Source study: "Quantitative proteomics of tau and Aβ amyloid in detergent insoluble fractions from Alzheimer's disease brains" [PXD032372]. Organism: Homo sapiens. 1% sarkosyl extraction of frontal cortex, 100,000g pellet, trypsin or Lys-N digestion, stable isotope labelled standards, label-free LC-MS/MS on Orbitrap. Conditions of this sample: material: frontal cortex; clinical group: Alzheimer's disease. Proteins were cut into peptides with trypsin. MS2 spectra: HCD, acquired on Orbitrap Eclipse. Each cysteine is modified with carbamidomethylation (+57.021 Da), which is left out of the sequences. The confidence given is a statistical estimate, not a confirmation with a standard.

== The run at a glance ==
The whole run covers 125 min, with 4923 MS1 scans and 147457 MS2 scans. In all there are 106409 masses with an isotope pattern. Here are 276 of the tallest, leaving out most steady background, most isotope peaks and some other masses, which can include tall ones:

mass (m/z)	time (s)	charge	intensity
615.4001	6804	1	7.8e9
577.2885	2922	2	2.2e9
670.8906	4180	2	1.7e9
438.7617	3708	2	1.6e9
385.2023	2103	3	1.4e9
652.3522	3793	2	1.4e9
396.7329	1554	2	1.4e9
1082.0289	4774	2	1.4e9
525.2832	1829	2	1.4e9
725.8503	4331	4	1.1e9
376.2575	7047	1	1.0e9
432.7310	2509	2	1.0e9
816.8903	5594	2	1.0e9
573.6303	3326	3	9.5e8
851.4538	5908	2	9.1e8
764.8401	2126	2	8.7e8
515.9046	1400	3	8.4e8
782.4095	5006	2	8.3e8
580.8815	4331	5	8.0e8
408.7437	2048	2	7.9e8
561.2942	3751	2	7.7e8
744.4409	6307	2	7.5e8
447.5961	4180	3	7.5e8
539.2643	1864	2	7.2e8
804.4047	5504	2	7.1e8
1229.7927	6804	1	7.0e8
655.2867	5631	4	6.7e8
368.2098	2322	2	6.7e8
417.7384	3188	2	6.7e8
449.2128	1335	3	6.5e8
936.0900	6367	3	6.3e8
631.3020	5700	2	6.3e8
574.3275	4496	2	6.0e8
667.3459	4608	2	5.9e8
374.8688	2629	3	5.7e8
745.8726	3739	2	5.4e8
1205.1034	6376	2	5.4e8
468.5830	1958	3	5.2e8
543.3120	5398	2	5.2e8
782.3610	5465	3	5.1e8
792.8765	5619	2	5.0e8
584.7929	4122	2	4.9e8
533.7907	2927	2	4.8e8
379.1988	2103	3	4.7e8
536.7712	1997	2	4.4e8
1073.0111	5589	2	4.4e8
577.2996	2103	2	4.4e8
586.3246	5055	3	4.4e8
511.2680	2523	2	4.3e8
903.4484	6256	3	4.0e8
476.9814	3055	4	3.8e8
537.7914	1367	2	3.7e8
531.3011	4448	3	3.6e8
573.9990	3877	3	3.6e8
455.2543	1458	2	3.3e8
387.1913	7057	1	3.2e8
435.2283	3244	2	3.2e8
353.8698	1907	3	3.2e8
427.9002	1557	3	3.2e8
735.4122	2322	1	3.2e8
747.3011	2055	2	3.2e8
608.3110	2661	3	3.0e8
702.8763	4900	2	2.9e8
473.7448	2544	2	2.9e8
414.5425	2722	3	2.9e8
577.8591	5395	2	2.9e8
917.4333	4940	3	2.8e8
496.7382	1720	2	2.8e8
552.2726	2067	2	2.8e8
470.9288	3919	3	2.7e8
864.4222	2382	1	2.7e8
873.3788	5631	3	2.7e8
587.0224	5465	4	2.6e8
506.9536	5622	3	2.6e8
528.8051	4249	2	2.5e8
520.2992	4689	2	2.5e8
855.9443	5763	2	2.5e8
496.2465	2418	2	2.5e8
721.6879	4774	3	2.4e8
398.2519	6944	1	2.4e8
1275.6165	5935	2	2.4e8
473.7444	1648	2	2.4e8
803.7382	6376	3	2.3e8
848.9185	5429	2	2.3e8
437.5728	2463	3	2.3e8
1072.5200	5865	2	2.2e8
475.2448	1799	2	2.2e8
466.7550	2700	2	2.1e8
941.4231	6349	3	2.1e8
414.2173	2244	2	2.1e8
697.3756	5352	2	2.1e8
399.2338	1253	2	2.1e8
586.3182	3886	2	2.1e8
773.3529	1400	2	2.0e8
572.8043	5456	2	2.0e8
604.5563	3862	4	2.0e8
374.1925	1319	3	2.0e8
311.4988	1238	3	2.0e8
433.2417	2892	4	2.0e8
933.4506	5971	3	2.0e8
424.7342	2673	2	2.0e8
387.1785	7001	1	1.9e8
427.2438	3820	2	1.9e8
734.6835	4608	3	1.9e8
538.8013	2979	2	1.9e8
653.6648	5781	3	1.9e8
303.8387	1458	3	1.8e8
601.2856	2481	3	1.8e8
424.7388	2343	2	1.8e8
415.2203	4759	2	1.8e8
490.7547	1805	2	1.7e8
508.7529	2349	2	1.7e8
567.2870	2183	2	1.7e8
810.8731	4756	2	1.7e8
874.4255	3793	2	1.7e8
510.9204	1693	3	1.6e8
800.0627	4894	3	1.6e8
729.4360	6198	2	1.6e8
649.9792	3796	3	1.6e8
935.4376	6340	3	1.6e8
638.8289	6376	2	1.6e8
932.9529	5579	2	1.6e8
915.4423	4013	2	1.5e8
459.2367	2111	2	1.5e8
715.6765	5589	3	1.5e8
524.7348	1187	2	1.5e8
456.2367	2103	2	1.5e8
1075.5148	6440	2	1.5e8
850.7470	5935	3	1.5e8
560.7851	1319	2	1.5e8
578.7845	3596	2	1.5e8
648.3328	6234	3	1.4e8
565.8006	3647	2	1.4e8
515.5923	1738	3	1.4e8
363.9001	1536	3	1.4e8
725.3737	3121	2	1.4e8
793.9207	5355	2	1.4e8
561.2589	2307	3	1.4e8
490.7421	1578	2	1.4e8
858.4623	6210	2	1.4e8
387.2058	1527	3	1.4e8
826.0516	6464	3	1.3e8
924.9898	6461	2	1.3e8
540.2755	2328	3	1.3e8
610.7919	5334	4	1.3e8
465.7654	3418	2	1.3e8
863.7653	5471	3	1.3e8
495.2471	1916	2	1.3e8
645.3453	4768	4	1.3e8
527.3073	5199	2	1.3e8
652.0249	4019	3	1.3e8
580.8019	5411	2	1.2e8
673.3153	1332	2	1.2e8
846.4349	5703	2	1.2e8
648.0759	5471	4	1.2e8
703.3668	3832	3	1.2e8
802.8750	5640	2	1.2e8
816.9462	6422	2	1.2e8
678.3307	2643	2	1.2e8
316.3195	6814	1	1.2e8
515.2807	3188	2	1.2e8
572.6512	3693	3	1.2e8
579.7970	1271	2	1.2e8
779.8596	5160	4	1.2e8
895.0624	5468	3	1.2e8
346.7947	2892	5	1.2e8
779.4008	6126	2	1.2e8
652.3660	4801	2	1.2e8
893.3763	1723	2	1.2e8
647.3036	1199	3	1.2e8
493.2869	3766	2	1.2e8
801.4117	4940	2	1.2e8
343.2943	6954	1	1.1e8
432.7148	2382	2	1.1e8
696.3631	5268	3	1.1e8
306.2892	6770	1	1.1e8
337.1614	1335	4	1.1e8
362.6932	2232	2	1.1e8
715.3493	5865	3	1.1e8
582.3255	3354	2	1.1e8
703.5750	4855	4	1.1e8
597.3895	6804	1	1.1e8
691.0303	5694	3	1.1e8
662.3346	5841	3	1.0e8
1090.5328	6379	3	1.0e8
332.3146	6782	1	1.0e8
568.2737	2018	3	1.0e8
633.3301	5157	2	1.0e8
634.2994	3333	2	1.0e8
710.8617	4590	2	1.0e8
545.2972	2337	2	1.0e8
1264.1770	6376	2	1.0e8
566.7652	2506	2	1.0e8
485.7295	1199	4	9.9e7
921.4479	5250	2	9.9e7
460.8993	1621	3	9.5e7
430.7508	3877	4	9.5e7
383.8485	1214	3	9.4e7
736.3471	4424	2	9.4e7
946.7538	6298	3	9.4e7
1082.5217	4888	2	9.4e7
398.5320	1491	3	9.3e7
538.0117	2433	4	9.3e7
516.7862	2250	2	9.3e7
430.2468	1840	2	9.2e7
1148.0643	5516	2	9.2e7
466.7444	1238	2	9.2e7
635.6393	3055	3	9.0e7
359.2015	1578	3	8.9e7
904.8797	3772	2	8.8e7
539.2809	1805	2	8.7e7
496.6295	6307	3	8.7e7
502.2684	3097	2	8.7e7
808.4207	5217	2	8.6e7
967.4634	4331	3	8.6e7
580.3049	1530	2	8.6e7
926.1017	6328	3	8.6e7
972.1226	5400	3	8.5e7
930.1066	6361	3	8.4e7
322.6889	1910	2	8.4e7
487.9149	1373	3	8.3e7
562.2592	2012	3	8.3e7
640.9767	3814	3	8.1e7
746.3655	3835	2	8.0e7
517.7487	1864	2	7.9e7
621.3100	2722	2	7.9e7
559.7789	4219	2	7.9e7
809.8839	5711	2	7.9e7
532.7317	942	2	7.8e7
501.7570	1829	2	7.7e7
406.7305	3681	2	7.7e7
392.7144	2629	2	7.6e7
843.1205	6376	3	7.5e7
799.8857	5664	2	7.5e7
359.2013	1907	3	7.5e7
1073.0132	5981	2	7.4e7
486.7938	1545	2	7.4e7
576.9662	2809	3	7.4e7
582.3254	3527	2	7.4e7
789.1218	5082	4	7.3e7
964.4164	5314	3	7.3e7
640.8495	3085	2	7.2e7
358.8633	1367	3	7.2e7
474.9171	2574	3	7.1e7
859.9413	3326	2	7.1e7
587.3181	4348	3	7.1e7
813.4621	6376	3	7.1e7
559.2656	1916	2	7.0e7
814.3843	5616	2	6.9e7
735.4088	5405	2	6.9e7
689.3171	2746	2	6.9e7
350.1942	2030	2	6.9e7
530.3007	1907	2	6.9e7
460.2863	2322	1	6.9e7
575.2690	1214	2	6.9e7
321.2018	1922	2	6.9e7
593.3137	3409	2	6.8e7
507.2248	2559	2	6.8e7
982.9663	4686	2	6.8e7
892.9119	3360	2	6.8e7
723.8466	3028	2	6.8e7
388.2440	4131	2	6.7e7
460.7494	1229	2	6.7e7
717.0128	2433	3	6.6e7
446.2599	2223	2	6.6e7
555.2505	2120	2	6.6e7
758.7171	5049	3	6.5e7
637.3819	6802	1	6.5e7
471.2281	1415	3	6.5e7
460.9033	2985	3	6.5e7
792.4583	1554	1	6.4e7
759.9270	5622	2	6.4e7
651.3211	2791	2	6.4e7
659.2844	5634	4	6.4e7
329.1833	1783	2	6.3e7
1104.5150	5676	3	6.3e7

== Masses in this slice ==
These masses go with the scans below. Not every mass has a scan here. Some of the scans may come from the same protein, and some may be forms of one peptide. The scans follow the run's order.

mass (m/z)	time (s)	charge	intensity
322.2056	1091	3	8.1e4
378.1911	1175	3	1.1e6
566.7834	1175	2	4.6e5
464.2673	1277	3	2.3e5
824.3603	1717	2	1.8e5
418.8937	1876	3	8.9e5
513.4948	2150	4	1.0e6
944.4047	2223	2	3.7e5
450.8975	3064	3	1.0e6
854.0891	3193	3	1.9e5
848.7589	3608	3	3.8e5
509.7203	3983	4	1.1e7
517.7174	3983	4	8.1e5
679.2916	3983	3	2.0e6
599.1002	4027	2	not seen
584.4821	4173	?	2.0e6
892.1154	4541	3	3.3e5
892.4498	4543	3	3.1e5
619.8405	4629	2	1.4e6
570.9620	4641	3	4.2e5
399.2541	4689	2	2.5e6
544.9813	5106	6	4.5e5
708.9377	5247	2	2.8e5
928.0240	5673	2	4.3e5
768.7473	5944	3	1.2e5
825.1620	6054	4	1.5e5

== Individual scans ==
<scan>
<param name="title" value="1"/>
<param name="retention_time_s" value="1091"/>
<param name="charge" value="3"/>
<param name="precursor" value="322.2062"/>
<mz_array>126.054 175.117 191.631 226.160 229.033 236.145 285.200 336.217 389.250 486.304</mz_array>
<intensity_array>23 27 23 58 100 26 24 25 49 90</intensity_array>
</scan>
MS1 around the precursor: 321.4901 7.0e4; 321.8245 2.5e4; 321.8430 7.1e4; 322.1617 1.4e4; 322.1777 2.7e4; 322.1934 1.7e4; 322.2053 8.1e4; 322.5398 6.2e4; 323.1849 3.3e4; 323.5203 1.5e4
Peak assignments: {"175.117": "y(1) +R", "389.250": "y(3) +LT", "486.304": "y(4) +P", "285.200": "b(2) +RK", "191.631": "b(3)++ +P", "336.217": "b(6)-H2O++"}
Sequence: RKPPPLTR
Confidence: confident, 99%

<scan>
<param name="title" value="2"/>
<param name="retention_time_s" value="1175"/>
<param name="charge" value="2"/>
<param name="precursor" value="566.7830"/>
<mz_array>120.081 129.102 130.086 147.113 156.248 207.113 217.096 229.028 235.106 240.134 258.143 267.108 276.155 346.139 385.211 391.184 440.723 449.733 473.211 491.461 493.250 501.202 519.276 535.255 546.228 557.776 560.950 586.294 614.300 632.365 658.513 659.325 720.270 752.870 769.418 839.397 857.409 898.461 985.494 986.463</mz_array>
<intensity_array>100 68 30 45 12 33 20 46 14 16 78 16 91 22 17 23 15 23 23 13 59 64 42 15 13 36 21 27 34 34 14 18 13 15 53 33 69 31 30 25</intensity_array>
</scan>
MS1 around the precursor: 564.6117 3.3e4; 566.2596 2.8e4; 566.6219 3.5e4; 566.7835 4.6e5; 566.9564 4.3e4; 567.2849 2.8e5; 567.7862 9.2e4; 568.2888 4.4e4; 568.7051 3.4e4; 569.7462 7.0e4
Peak assignments: {"147.113": "y(1) +K", "276.155": "y(2) +E", "391.184": "y(3) +D", "519.276": "y(4) +K", "632.365": "y(5) +I", "769.418": "y(6) +H", "385.211": "y(6)++", "898.461": "y(7) +E", "449.733": "y(7)++", "985.494": "y(8) +S", "493.250": "y(8)++", "235.106": "b(2) +FS", "501.202": "b(4) +EH", "614.300": "b(5) +I", "857.409": "b(7) +KD", "986.463": "b(8) +E", "129.102": "y(1)-H2O", "130.086": "y(1)-NH3", "258.143": "y(2)-H2O", "440.723": "y(7)-H2O++", "217.096": "b(2)-H2O", "346.139": "b(3)-H2O", "839.397": "b(7)-H2O", "207.113": "a(2)", "473.211": "a(4)", "586.294": "a(5)", "557.776": "parent-H2O++", "267.108": "internal-EH", "120.081": "Imm-F"}
Sequence: FSEHIKDEK
Confidence: confident, 99%

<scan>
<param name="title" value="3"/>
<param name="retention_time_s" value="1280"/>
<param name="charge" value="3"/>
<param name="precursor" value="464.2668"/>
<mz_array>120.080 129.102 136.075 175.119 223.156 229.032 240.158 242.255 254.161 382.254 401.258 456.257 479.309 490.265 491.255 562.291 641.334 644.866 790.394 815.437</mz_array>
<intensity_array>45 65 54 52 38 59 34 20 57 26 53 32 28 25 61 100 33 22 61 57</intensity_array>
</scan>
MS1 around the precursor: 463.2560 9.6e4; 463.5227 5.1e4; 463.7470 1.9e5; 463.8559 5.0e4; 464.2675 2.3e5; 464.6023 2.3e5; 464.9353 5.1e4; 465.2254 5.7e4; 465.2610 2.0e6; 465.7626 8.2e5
Peak assignments: {"175.119": "y(1) +R", "491.255": "y(5)", "562.291": "y(6) +A", "815.437": "y(9) +PGV", "254.161": "b(2) +RP", "382.254": "b(3) +K", "479.309": "b(4) +P", "240.158": "b(4)++"}
Sequence: RPKPPPGVASASAR
Confidence: confident, 99%

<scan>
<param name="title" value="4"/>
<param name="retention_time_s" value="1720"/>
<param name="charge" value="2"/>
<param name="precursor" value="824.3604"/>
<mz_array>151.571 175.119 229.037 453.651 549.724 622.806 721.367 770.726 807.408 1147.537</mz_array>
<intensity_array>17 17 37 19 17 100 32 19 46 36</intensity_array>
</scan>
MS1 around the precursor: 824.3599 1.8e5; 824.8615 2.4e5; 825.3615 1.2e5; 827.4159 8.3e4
Peak assignments: {"175.119": "y(1) +R", "721.367": "y(6)", "1147.537": "y(10)", "622.806": "y(11)++ +P"}
Sequence: ECNPPNSQPASYQR
Confidence: fairly confident, 90%

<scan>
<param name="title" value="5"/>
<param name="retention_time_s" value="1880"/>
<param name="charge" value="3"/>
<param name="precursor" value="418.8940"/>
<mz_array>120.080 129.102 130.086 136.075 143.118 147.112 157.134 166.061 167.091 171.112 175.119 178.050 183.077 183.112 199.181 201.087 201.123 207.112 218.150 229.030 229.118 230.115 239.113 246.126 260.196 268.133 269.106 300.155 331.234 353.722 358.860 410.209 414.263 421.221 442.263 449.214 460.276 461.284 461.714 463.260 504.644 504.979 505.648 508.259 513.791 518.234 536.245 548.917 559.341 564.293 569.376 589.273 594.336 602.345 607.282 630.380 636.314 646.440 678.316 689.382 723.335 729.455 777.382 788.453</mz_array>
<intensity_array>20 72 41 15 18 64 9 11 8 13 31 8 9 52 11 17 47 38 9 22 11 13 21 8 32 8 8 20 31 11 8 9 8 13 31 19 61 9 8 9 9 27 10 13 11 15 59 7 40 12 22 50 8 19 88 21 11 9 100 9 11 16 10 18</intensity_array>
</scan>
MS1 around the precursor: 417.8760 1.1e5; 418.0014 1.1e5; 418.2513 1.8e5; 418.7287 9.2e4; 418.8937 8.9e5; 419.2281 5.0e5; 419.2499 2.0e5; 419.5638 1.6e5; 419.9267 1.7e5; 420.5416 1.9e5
Peak assignments: {"147.112": "y(1) +K", "260.196": "y(2) +L", "331.234": "y(3) +A", "460.276": "y(4) +E", "559.341": "y(5) +V", "630.380": "y(6) +A", "788.453": "y(8) +SA", "463.260": "y(9)++ +H", "229.118": "b(2) +EV", "129.102": "y(1)-H2O", "130.086": "y(1)-NH3", "442.263": "y(4)-H2O", "449.214": "b(4)-H2O", "536.245": "b(5)-H2O", "607.282": "b(6)-H2O", "678.316": "b(7)-H2O", "777.382": "b(8)-H2O", "201.123": "a(2)", "143.118": "internal-AV-CO", "171.112": "internal-AV", "183.077": "internal-EA-H2O", "201.087": "internal-EA", "230.115": "internal-SAA", "239.113": "internal-TH", "300.155": "internal-AVE"}
Sequence: EVTHSAAVEALK
Confidence: confident, 99%

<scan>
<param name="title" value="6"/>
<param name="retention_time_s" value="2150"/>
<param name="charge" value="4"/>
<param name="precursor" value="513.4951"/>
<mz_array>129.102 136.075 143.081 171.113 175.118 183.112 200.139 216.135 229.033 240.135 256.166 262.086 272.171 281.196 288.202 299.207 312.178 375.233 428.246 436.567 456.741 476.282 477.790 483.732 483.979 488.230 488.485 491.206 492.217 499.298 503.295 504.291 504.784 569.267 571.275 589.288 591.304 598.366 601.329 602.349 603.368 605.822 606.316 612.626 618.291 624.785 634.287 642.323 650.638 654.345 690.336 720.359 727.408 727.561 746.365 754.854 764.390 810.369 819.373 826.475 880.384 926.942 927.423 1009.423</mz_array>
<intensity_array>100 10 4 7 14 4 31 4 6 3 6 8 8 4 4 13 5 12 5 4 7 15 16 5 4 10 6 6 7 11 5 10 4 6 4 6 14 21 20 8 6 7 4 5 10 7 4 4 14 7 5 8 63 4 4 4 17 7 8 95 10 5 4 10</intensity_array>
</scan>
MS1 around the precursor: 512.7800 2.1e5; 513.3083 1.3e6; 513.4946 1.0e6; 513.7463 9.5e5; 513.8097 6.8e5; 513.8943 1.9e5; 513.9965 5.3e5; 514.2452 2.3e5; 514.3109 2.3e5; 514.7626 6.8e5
Peak assignments: {"175.118": "y(1) +R", "288.202": "y(2) +L", "375.233": "y(3) +S", "476.282": "y(4) +T", "591.304": "y(5) +D", "720.359": "y(6) +E", "880.384": "y(7) +C", "1009.423": "y(8) +E", "569.267": "y(9)++ +K", "690.336": "y(11)++ +IE", "754.854": "y(12)++ +E", "819.373": "y(13)++ +E", "589.288": "y(14)+++ +K", "926.942": "y(15)++ +S", "618.291": "y(15)+++", "650.638": "y(16)+++ +P", "488.230": "y(16)++++", "624.785": "y(10)-H2O++", "810.369": "y(13)-H2O++", "171.113": "a(2)", "571.275": "internal-PSKEE", "488.485": "y(16)++++ M+1"}
Sequence: TPSKEEIEKECEDTSLR
Confidence: confident, 99%
Probable second peptide in the scan: AKVEVNIPR [z=2] - b(2) 200.139, y(2) 272.171, b(3) 299.207, y(4) 499.298, y(5) 598.366, y(6) 727.408, y(7) 826.475

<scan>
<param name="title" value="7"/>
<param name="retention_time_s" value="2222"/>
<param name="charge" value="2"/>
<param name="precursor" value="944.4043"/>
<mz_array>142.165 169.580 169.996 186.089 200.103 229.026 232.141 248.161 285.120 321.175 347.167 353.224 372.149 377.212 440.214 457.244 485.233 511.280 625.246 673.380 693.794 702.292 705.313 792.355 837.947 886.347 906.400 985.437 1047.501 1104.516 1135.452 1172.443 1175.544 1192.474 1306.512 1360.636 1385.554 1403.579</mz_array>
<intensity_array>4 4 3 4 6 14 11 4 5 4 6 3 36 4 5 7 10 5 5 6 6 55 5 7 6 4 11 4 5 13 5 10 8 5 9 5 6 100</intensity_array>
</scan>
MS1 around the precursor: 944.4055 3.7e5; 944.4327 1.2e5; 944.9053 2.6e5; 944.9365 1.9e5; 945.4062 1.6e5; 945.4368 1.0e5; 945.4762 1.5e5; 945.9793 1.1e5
Peak assignments: {"232.141": "y(2) +GR", "347.167": "y(3) +N[+0.9840]", "705.313": "y(7)", "792.355": "y(8) +S", "906.400": "y(9) +N", "1135.452": "y(12) +GGD", "1192.474": "y(13) +G", "625.246": "y(14)++ +G", "1306.512": "y(15) +G", "1403.579": "y(16) +P", "702.292": "y(16)++", "372.149": "b(4)", "485.233": "b(5) +L", "1385.554": "y(16)-H2O", "200.103": "internal-AQ"}
Sequence: DAQGLPGGGGGDNSGTAEN[+0.9840]GR
Confidence: confident, 98%

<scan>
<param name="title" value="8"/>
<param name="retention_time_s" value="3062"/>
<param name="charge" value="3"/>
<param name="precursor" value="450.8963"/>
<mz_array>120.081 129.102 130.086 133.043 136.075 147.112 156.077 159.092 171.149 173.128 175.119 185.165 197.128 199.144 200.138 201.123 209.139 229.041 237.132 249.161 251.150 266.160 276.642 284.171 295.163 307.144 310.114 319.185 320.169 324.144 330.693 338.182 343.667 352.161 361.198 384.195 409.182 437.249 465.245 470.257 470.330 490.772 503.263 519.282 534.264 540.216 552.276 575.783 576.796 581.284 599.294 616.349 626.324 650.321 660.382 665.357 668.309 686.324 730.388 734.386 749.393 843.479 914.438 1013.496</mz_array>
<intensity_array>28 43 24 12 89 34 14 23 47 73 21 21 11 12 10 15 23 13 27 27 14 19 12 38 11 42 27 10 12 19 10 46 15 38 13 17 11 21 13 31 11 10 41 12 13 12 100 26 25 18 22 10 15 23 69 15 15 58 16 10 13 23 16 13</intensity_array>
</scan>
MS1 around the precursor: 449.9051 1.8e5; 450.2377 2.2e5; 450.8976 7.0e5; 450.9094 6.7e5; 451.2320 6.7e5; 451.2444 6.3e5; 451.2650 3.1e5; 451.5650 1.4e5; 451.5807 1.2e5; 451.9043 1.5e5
Peak assignments: {"147.112": "y(1) +K", "284.171": "y(2) +H", "470.257": "y(3) +W", "599.294": "y(4) +E", "686.324": "y(5) +S", "343.667": "y(5)++", "914.438": "y(7) +DI", "1013.496": "y(8) +V", "575.783": "y(9)++ +H", "384.195": "y(9)+++", "201.123": "b(2) +SL", "338.182": "b(3) +H", "437.249": "b(4) +V", "552.276": "b(5) +D", "276.642": "b(5)++", "665.357": "b(6) +I", "534.264": "b(9)++ +SEW", "129.102": "y(1)-H2O", "130.086": "y(1)-NH3", "266.160": "y(2)-H2O", "581.284": "y(4)-H2O", "668.309": "y(5)-H2O", "320.169": "b(3)-H2O", "734.386": "b(7)-H2O", "173.128": "a(2)", "209.139": "internal-HV-CO", "237.132": "internal-HV", "251.150": "internal-LH", "324.144": "internal-WH", "352.161": "internal-HVD", "465.245": "internal-LHVD", "540.216": "internal-SEWH", "159.092": "Imm-W"}
Sequence: SLHVDISEWHK
Confidence: confident, 99%

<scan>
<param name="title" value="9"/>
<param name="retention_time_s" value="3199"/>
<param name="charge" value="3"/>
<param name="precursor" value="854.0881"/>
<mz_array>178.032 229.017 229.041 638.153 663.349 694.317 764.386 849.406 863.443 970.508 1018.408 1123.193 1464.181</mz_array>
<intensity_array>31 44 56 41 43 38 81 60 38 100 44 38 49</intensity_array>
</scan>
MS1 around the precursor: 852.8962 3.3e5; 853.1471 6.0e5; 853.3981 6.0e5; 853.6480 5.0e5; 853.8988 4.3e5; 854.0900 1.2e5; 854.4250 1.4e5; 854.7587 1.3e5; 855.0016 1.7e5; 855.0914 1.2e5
Peak assignments: {"663.349": "y(6)", "764.386": "y(7) +T", "863.443": "y(8) +V", "970.508": "b(10)", "849.406": "b(16)++"}
Sequence: ISRPGM[+15.9949]ALGAPEVCNQVTSSQSVR
Confidence: tentative, 60%

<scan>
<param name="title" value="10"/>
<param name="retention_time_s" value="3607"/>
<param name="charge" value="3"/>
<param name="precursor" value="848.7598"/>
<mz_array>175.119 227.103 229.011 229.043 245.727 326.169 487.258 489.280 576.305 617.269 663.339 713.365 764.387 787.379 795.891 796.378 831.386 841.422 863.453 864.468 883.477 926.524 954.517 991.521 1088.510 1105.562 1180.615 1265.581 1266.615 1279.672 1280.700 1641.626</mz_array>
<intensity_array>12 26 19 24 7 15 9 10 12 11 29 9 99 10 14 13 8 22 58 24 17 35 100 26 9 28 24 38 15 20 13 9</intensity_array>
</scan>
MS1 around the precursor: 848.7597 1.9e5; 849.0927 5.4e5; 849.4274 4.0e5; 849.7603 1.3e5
Peak assignments: {"175.119": "y(1) +R", "489.280": "y(4) +QSV", "576.305": "y(5) +S", "663.339": "y(6) +S", "764.387": "y(7) +T", "863.453": "y(8) +V", "991.521": "y(9) +Q", "1105.562": "y(10) +N", "1265.581": "y(11) +C", "795.891": "y(14)++ +PEV", "831.386": "y(15)++ +A", "713.365": "b(7)", "883.477": "b(9) +LG", "954.517": "b(10) +A", "1180.615": "b(12) +PE", "1279.672": "b(13) +V", "841.422": "b(16)++ +CNQ", "487.258": "y(9)-H2O++", "787.379": "y(14)-NH3++", "926.524": "a(10)", "227.103": "internal-PE", "326.169": "internal-PEV"}
Sequence: ISRPGMALGAPEVCNQVTSSQSVR
Confidence: confident, 99%

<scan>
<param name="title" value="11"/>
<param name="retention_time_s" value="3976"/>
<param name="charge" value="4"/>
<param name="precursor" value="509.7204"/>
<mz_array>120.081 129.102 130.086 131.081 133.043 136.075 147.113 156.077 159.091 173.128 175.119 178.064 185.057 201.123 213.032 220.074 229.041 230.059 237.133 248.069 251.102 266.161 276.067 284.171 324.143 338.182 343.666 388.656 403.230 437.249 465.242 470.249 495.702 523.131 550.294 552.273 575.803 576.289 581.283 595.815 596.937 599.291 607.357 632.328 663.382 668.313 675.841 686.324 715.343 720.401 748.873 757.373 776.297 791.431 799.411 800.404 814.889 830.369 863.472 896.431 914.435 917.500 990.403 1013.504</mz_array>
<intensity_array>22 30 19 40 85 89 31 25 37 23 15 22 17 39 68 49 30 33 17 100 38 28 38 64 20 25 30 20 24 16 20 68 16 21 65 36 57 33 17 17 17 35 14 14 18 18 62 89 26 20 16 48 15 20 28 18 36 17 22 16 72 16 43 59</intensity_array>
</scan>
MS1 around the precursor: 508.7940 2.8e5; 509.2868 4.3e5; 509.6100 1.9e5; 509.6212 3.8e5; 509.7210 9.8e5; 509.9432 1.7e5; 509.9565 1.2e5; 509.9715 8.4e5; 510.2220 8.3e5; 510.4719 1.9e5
Relative to scan 8, this peptide measures about 685.19 Da heavier. The peaks in common include that scan's y(1), y(2), y(3), y(4), y(5), y(5)++, y(7) and y(8).
Peak assignments: {"147.113": "y(1) +K", "284.171": "y(2) +H", "470.249": "y(3) +W", "599.291": "y(4) +E", "686.324": "y(5) +S", "343.666": "y(5)++", "799.411": "y(6) +I", "914.435": "y(7) +D", "1013.504": "y(8) +V", "632.328": "y(10)++ +LH", "675.841": "y(11)++ +S", "757.373": "y(12)++ +Y", "814.889": "y(13)++ +D", "596.937": "y(14)+++ +C", "248.069": "b(2) +SC", "523.131": "b(4) +CD", "129.102": "y(1)-H2O", "130.086": "y(1)-NH3", "266.161": "y(2)-H2O", "581.283": "y(4)-H2O", "668.313": "y(5)-H2O", "896.431": "y(7)-H2O", "230.059": "b(2)-H2O", "220.074": "a(2)", "237.133": "internal-HV", "251.102": "internal-YS", "276.067": "internal-CD", "324.143": "internal-WH", "338.182": "internal-SLH", "465.242": "internal-LHVD", "133.043": "Imm-C(cam)", "136.075": "Imm-Y", "159.091": "Imm-W"}
Sequence: SCCDYSLHVDISEWHK
Confidence: confident, 99%
Probable second peptide in the scan: SIVHAVQAGIFVER [z=3] - y(1) 175.119, b(2) 201.123, y(3) 403.230, b(4) 437.249, y(4) 550.294, b(6) 607.357, y(5) 663.382, y(6) 720.401, b(9) 863.472

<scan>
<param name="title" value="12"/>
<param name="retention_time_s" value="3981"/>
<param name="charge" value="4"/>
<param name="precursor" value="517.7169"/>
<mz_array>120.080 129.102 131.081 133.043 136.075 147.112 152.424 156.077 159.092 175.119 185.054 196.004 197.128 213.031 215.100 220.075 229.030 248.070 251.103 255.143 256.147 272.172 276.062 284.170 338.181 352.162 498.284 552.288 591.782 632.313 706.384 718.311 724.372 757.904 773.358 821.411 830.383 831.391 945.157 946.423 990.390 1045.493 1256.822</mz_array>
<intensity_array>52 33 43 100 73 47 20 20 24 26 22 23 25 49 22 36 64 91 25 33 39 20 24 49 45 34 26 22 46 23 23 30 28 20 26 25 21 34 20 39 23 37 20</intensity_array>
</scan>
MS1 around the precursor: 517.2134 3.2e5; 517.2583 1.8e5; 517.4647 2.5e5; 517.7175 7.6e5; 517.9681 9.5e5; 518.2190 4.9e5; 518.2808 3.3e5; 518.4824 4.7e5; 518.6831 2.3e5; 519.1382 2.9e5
Against scan 11, this peptide measures about 31.99 Da heavier. Shared peaks include scan 11's b(2), y(1) and y(2). Moved by the same mass, divided by the ion's charge: that scan's y(5) to 718.311, y(6) to 831.391, y(7) to 946.423, y(8) to 1045.493, y(12)++ to 773.358.
Peak assignments: {"147.112": "y(1) +K", "284.170": "y(2) +H", "718.311": "y(5) +SEW[+31.9898]", "831.391": "y(6) +I", "946.423": "y(7) +D", "1045.493": "y(8) +V", "591.782": "y(9)++ +H", "773.358": "y(12)++ +YSL", "248.070": "b(2) +SC", "129.102": "y(1)-H2O", "220.075": "a(2)", "338.181": "internal-SLH", "352.162": "internal-HVD", "133.043": "Imm-C(cam)", "136.075": "Imm-Y", "159.092": "Imm-W"}
Sequence: SCCDYSLHVDISEW[+31.9898]HK
Confidence: fairly confident, 85%

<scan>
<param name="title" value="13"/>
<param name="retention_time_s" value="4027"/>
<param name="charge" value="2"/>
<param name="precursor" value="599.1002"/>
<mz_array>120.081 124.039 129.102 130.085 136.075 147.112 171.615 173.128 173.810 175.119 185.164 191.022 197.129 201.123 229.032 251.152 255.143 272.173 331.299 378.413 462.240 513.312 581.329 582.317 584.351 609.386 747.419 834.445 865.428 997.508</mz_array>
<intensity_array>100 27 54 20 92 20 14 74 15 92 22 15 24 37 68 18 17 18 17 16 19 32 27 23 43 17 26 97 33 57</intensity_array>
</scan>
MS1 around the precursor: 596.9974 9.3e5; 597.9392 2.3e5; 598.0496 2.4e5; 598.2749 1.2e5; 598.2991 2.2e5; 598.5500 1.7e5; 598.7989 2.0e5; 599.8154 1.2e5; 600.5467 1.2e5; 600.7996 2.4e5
Peak assignments: none made
Sequence: not identified

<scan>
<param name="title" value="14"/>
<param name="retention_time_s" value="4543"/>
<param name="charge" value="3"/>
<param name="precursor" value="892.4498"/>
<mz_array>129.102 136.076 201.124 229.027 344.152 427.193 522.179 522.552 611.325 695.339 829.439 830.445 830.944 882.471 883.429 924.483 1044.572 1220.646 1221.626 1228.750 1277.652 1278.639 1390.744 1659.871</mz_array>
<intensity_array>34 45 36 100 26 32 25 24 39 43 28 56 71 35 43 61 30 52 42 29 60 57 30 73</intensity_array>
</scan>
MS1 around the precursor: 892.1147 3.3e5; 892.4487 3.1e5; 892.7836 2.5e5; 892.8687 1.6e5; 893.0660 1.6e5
Peak assignments: {"924.483": "y(7)", "1220.646": "y(10) +PAQ", "1277.652": "y(11) +G", "1390.744": "y(12) +I", "1659.871": "y(15) +PAT", "830.445": "y(15)++", "344.152": "b(3) +VED", "129.102": "y(1)-H2O", "201.124": "a(2)", "830.944": "y(15)++ M+1"}
Sequence: VEDGAGTAGGTVPATIGPAQPFFKEEK via the M+1 peak
Confidence: tentative, 60%

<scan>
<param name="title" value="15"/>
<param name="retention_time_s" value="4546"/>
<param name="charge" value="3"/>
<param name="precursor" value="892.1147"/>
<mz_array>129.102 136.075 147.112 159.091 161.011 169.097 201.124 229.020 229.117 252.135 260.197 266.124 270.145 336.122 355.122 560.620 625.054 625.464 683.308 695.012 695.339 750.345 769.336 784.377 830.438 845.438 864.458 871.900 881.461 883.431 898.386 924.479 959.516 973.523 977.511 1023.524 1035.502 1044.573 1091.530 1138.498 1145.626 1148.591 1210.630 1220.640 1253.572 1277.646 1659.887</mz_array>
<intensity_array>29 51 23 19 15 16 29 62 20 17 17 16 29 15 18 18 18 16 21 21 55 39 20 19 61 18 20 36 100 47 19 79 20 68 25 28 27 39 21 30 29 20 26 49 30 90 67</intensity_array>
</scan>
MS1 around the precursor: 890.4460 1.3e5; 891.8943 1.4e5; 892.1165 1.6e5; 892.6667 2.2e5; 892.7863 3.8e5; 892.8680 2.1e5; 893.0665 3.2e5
Peak assignments: {"147.112": "y(1) +K", "924.479": "y(7)", "1220.640": "y(10) +PAQ", "1277.646": "y(11) +G", "1659.887": "y(15)", "830.438": "y(15)++", "229.117": "b(2) +VE", "129.102": "y(1)-H2O", "1035.502": "y(8)-NH3", "683.308": "b(8)-H2O", "898.386": "b(11)-H2O", "201.124": "a(2)", "252.135": "internal-PAT-H2O", "270.145": "internal-PAT"}
Sequence: VEDGAGTAGGTVPATIGPAQPFFKEEK
Confidence: tentative, 60%

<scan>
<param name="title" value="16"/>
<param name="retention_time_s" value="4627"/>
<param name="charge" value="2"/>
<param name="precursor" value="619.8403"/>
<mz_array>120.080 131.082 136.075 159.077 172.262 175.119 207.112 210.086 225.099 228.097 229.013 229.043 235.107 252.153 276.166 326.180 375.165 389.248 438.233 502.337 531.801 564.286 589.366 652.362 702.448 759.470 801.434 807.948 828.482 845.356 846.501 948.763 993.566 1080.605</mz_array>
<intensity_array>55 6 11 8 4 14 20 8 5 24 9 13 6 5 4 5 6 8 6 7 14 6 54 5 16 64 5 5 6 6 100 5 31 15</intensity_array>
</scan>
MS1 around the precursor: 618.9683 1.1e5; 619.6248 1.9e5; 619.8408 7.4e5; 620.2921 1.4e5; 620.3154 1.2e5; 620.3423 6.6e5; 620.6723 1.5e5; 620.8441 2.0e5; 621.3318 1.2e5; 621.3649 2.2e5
Peak assignments: {"175.119": "y(1) +R", "276.166": "y(2) +T", "389.248": "y(3) +L", "502.337": "y(4) +I", "589.366": "y(5) +S", "702.448": "y(6) +I", "759.470": "y(7) +G", "846.501": "y(8) +S", "993.566": "y(9) +F", "1080.605": "y(10) +S", "159.077": "b(2) +AS", "828.482": "y(8)-H2O", "531.801": "y(10)-H2O++", "228.097": "b(3)-H2O", "375.165": "b(4)-H2O", "131.082": "a(2)", "207.112": "internal-SF-CO", "235.107": "internal-SF", "120.080": "Imm-F"}
Sequence: ASSFSGISILTR
Confidence: confident, 99%

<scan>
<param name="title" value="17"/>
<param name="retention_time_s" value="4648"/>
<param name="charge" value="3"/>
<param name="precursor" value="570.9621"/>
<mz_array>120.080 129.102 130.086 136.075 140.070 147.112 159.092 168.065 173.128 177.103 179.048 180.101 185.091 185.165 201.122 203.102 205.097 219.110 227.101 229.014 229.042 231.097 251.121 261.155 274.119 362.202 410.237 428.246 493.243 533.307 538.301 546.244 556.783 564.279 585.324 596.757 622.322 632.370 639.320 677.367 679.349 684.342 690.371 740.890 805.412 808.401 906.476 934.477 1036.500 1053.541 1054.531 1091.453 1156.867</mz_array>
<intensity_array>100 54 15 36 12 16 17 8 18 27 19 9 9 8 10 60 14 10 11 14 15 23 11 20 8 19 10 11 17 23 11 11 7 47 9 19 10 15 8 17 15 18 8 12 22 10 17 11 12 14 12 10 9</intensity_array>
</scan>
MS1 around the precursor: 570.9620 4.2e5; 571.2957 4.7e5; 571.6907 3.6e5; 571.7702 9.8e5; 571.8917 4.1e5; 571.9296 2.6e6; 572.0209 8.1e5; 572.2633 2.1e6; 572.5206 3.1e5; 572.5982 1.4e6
Peak assignments: {"147.112": "y(1) +K", "362.202": "y(4) +SGA", "493.243": "y(5) +M", "564.279": "y(6) +A", "677.367": "y(7) +L", "906.476": "y(9) +TQ", "1053.541": "y(10) +F", "740.890": "y(14)++", "231.097": "b(2) +TE", "805.412": "b(7)", "129.102": "y(1)-H2O", "130.086": "y(1)-NH3", "201.122": "y(2)-NH3", "1036.500": "y(10)-NH3", "203.102": "a(2)", "120.080": "Imm-F"}
Sequence: TEADKLFTQLAMSGAK
Confidence: confident, 99%

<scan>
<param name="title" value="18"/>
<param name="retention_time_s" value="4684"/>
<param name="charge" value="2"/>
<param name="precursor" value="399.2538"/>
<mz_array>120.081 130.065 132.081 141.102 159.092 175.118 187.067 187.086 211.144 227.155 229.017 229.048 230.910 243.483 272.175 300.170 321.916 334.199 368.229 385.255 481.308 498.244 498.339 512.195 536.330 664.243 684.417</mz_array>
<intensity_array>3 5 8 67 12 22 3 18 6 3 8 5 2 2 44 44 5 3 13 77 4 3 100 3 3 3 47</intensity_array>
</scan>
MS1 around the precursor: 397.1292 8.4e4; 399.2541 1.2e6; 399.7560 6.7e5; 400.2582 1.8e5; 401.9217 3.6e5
Peak assignments: none made
Sequence: no peptide assigned

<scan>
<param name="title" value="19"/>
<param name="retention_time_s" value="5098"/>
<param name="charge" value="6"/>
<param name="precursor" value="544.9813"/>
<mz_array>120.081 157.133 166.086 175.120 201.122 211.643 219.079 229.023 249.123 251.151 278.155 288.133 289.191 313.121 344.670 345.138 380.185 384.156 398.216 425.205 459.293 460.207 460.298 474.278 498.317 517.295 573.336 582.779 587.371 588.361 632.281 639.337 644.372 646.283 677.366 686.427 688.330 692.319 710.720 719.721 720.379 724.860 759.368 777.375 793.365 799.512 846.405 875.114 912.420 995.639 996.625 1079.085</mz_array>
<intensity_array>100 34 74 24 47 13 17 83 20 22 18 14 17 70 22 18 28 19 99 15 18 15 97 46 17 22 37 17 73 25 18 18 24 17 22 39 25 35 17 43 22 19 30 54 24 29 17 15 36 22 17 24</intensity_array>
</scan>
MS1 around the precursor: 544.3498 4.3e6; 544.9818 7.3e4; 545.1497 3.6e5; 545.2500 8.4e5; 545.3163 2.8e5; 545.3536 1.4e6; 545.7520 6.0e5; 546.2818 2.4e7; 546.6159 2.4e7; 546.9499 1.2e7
Peak assignments: {"175.120": "y(1) +R", "474.278": "y(4) +GNK", "587.371": "y(5) +L", "686.427": "y(6) +V", "799.512": "y(7) +L", "995.639": "y(9) +PV", "498.317": "y(9)++", "639.337": "b(11)++", "1079.085": "b(19)++", "719.721": "b(19)+++"}
Sequence: IEASRNELHNLLDKPQLQGIPVLVLGNKR
Confidence: fairly confident, 90%

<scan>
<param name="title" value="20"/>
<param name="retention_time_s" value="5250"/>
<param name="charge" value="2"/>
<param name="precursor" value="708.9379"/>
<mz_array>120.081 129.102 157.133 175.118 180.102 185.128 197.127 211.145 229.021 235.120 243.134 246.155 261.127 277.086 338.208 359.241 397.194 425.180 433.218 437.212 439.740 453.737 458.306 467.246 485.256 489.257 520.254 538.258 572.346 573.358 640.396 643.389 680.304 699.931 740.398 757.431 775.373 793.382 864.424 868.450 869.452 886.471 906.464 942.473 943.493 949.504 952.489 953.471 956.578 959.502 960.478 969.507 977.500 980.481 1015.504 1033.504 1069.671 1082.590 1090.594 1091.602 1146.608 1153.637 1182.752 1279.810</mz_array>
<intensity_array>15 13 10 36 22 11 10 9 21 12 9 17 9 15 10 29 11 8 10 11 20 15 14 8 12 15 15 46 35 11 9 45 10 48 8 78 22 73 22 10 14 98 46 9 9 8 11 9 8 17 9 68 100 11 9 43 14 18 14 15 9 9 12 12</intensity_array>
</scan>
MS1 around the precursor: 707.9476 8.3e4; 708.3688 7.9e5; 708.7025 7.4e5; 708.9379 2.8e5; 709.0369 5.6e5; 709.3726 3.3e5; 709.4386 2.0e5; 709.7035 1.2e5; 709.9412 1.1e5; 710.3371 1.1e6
Peak assignments: {"175.118": "y(1) +R", "956.578": "y(8)", "1069.671": "y(9) +L", "1182.752": "y(10) +L", "1279.810": "y(11) +P", "640.396": "y(11)++", "235.120": "b(2) +HP", "699.931": "parent-H2O++"}
Sequence: HPLLVQLQSLIR
Confidence: fairly confident, 90%

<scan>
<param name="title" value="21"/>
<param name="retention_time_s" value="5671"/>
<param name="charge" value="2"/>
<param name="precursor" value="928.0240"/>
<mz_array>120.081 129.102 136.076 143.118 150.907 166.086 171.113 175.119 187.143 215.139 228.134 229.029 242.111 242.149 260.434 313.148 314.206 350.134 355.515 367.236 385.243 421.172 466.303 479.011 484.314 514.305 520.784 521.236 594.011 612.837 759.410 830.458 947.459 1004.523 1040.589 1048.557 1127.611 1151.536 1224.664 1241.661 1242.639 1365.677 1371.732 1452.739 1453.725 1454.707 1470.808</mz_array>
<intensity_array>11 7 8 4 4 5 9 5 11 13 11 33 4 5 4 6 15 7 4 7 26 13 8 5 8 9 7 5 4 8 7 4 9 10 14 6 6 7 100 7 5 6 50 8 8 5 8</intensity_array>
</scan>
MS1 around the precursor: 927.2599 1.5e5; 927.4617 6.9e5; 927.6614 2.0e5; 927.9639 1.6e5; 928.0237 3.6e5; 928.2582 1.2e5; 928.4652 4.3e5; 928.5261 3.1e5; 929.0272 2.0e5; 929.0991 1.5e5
Peak assignments: {"175.119": "y(1) +R", "759.410": "y(7)", "830.458": "y(8) +A", "1040.589": "y(10) +PL", "1127.611": "y(11) +S", "1224.664": "y(12) +P", "612.837": "y(12)++", "1371.732": "y(13) +F", "1470.808": "y(14) +V", "215.139": "b(2) +TI", "314.206": "b(3) +V", "385.243": "b(4) +A", "484.314": "b(5) +V", "367.236": "b(4)-H2O", "466.303": "b(5)-H2O", "187.143": "a(2)", "143.118": "internal-VA-CO", "171.113": "internal-VA", "120.081": "Imm-F"}
Sequence: TIVAVFPSPLAAQNASLR
Confidence: confident, 99%

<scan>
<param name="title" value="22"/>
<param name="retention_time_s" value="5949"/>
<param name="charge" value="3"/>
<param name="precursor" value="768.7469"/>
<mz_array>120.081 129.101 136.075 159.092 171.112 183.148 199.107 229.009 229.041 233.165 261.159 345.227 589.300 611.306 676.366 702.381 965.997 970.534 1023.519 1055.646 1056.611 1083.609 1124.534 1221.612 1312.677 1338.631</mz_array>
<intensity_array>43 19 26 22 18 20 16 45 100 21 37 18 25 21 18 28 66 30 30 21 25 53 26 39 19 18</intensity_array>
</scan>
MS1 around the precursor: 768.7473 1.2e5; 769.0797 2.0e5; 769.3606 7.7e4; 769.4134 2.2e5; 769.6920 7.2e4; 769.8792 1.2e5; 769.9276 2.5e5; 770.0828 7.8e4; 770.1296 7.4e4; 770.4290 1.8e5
Peak assignments: {"345.227": "y(3) +VAR", "589.300": "y(5) +ED", "702.381": "y(6) +I", "1023.519": "y(9) +GTY", "1221.612": "y(11) +PT", "611.306": "y(11)++", "965.997": "y(17)++", "261.159": "b(2) +LF", "970.534": "b(8)", "1083.609": "b(9) +I", "233.165": "a(2)", "171.112": "internal-VA", "199.107": "internal-PT", "120.081": "Imm-F", "136.075": "Imm-Y"}
Sequence: LFIPDRDLIPTGTYIEDVAR
Confidence: fairly confident, 90%

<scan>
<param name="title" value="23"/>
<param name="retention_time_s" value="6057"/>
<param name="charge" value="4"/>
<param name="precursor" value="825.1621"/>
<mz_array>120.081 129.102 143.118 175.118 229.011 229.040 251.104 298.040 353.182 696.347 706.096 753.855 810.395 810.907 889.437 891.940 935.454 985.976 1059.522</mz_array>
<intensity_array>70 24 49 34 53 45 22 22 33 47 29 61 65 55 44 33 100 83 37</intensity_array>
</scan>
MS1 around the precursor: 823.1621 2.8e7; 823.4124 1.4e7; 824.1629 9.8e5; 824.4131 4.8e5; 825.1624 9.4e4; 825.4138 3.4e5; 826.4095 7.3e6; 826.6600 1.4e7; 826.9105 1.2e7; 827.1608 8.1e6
Peak assignments: {"175.118": "y(1) +R", "696.347": "y(11)++", "753.855": "y(12)++ +D", "810.395": "y(13)++ +I", "891.940": "y(14)++ +Y", "935.454": "y(15)++ +S", "985.976": "y(16)++ +T", "1059.522": "y(17)++ +F", "143.118": "a(2)", "251.104": "internal-SY", "120.081": "Imm-F"}
Sequence: AVQEIKPGEEVFTSYIDLLYPTEDRNDR
Confidence: fairly confident, 90%

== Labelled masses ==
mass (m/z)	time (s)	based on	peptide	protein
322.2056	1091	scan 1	RKPPPLTR	DACT3
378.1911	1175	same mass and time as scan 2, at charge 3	FSEHIKDEK	R3HDM2
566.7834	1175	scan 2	FSEHIKDEK	R3HDM2
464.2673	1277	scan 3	RPKPPPGVASASAR	ZBTB47
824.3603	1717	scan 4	ECNPPNSQPASYQR	PPIG
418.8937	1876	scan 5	EVTHSAAVEALK	DLG4
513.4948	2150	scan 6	TPSKEEIEKECEDTSLR	R3HDM2
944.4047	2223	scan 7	DAQGLPGGGGGDNSGTAEN[+0.9840]GR	R3HDM2
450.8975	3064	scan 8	SLHVDISEWHK	DPYSL2
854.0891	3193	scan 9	ISRPGM[+15.9949]ALGAPEVCNQVTSSQSVR (uncertain)	R3HDM2, if the peptide is right
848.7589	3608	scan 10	ISRPGMALGAPEVCNQVTSSQSVR	R3HDM2
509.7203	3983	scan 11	SCCDYSLHVDISEWHK	DPYSL2
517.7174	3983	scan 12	SCCDYSLHVDISEW[+31.9898]HK	DPYSL2
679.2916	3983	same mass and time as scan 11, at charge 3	SCCDYSLHVDISEWHK	DPYSL2
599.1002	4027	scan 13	unlabelled	-
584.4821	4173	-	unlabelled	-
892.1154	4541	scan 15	VEDGAGTAGGTVPATIGPAQPFFKEEK (uncertain)	ZBTB47, if the peptide is right
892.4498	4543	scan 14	VEDGAGTAGGTVPATIGPAQPFFKEEK via the M+1 peak (uncertain)	ZBTB47, if the peptide is right
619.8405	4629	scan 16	ASSFSGISILTR	R3HDM2
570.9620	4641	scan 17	TEADKLFTQLAMSGAK	R3HDM2
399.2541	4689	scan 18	unlabelled	-
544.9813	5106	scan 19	IEASRNELHNLLDKPQLQGIPVLVLGNKR	ARL8B
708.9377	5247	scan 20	HPLLVQLQSLIR	DNAAF9
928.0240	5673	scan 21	TIVAVFPSPLAAQNASLR	R3HDM2
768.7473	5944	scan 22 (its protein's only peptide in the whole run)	LFIPDRDLIPTGTYIEDVAR	IL1RAPL1 (rests on one peptide)
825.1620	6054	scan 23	AVQEIKPGEEVFTSYIDLLYPTEDRNDR	SMYD2

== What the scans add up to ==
- Scans 2, 6, 7, 10, 16, 17 and 21: 7 peptides of R3H domain-containing protein 2 (R3HDM2, Q9Y2K5). These scans cover residues 35-51, 239-247, 347-358, 373-396, 881-896, 902-922 and 931-948 of its 976 residues. Scan 9 may belong here too.
- Scans 8, 11 and 12: 2 peptides of Dihydropyrimidinase-related protein 2 (DPYSL2, Q16555). These scans cover residues 131-146 of its 572 residues.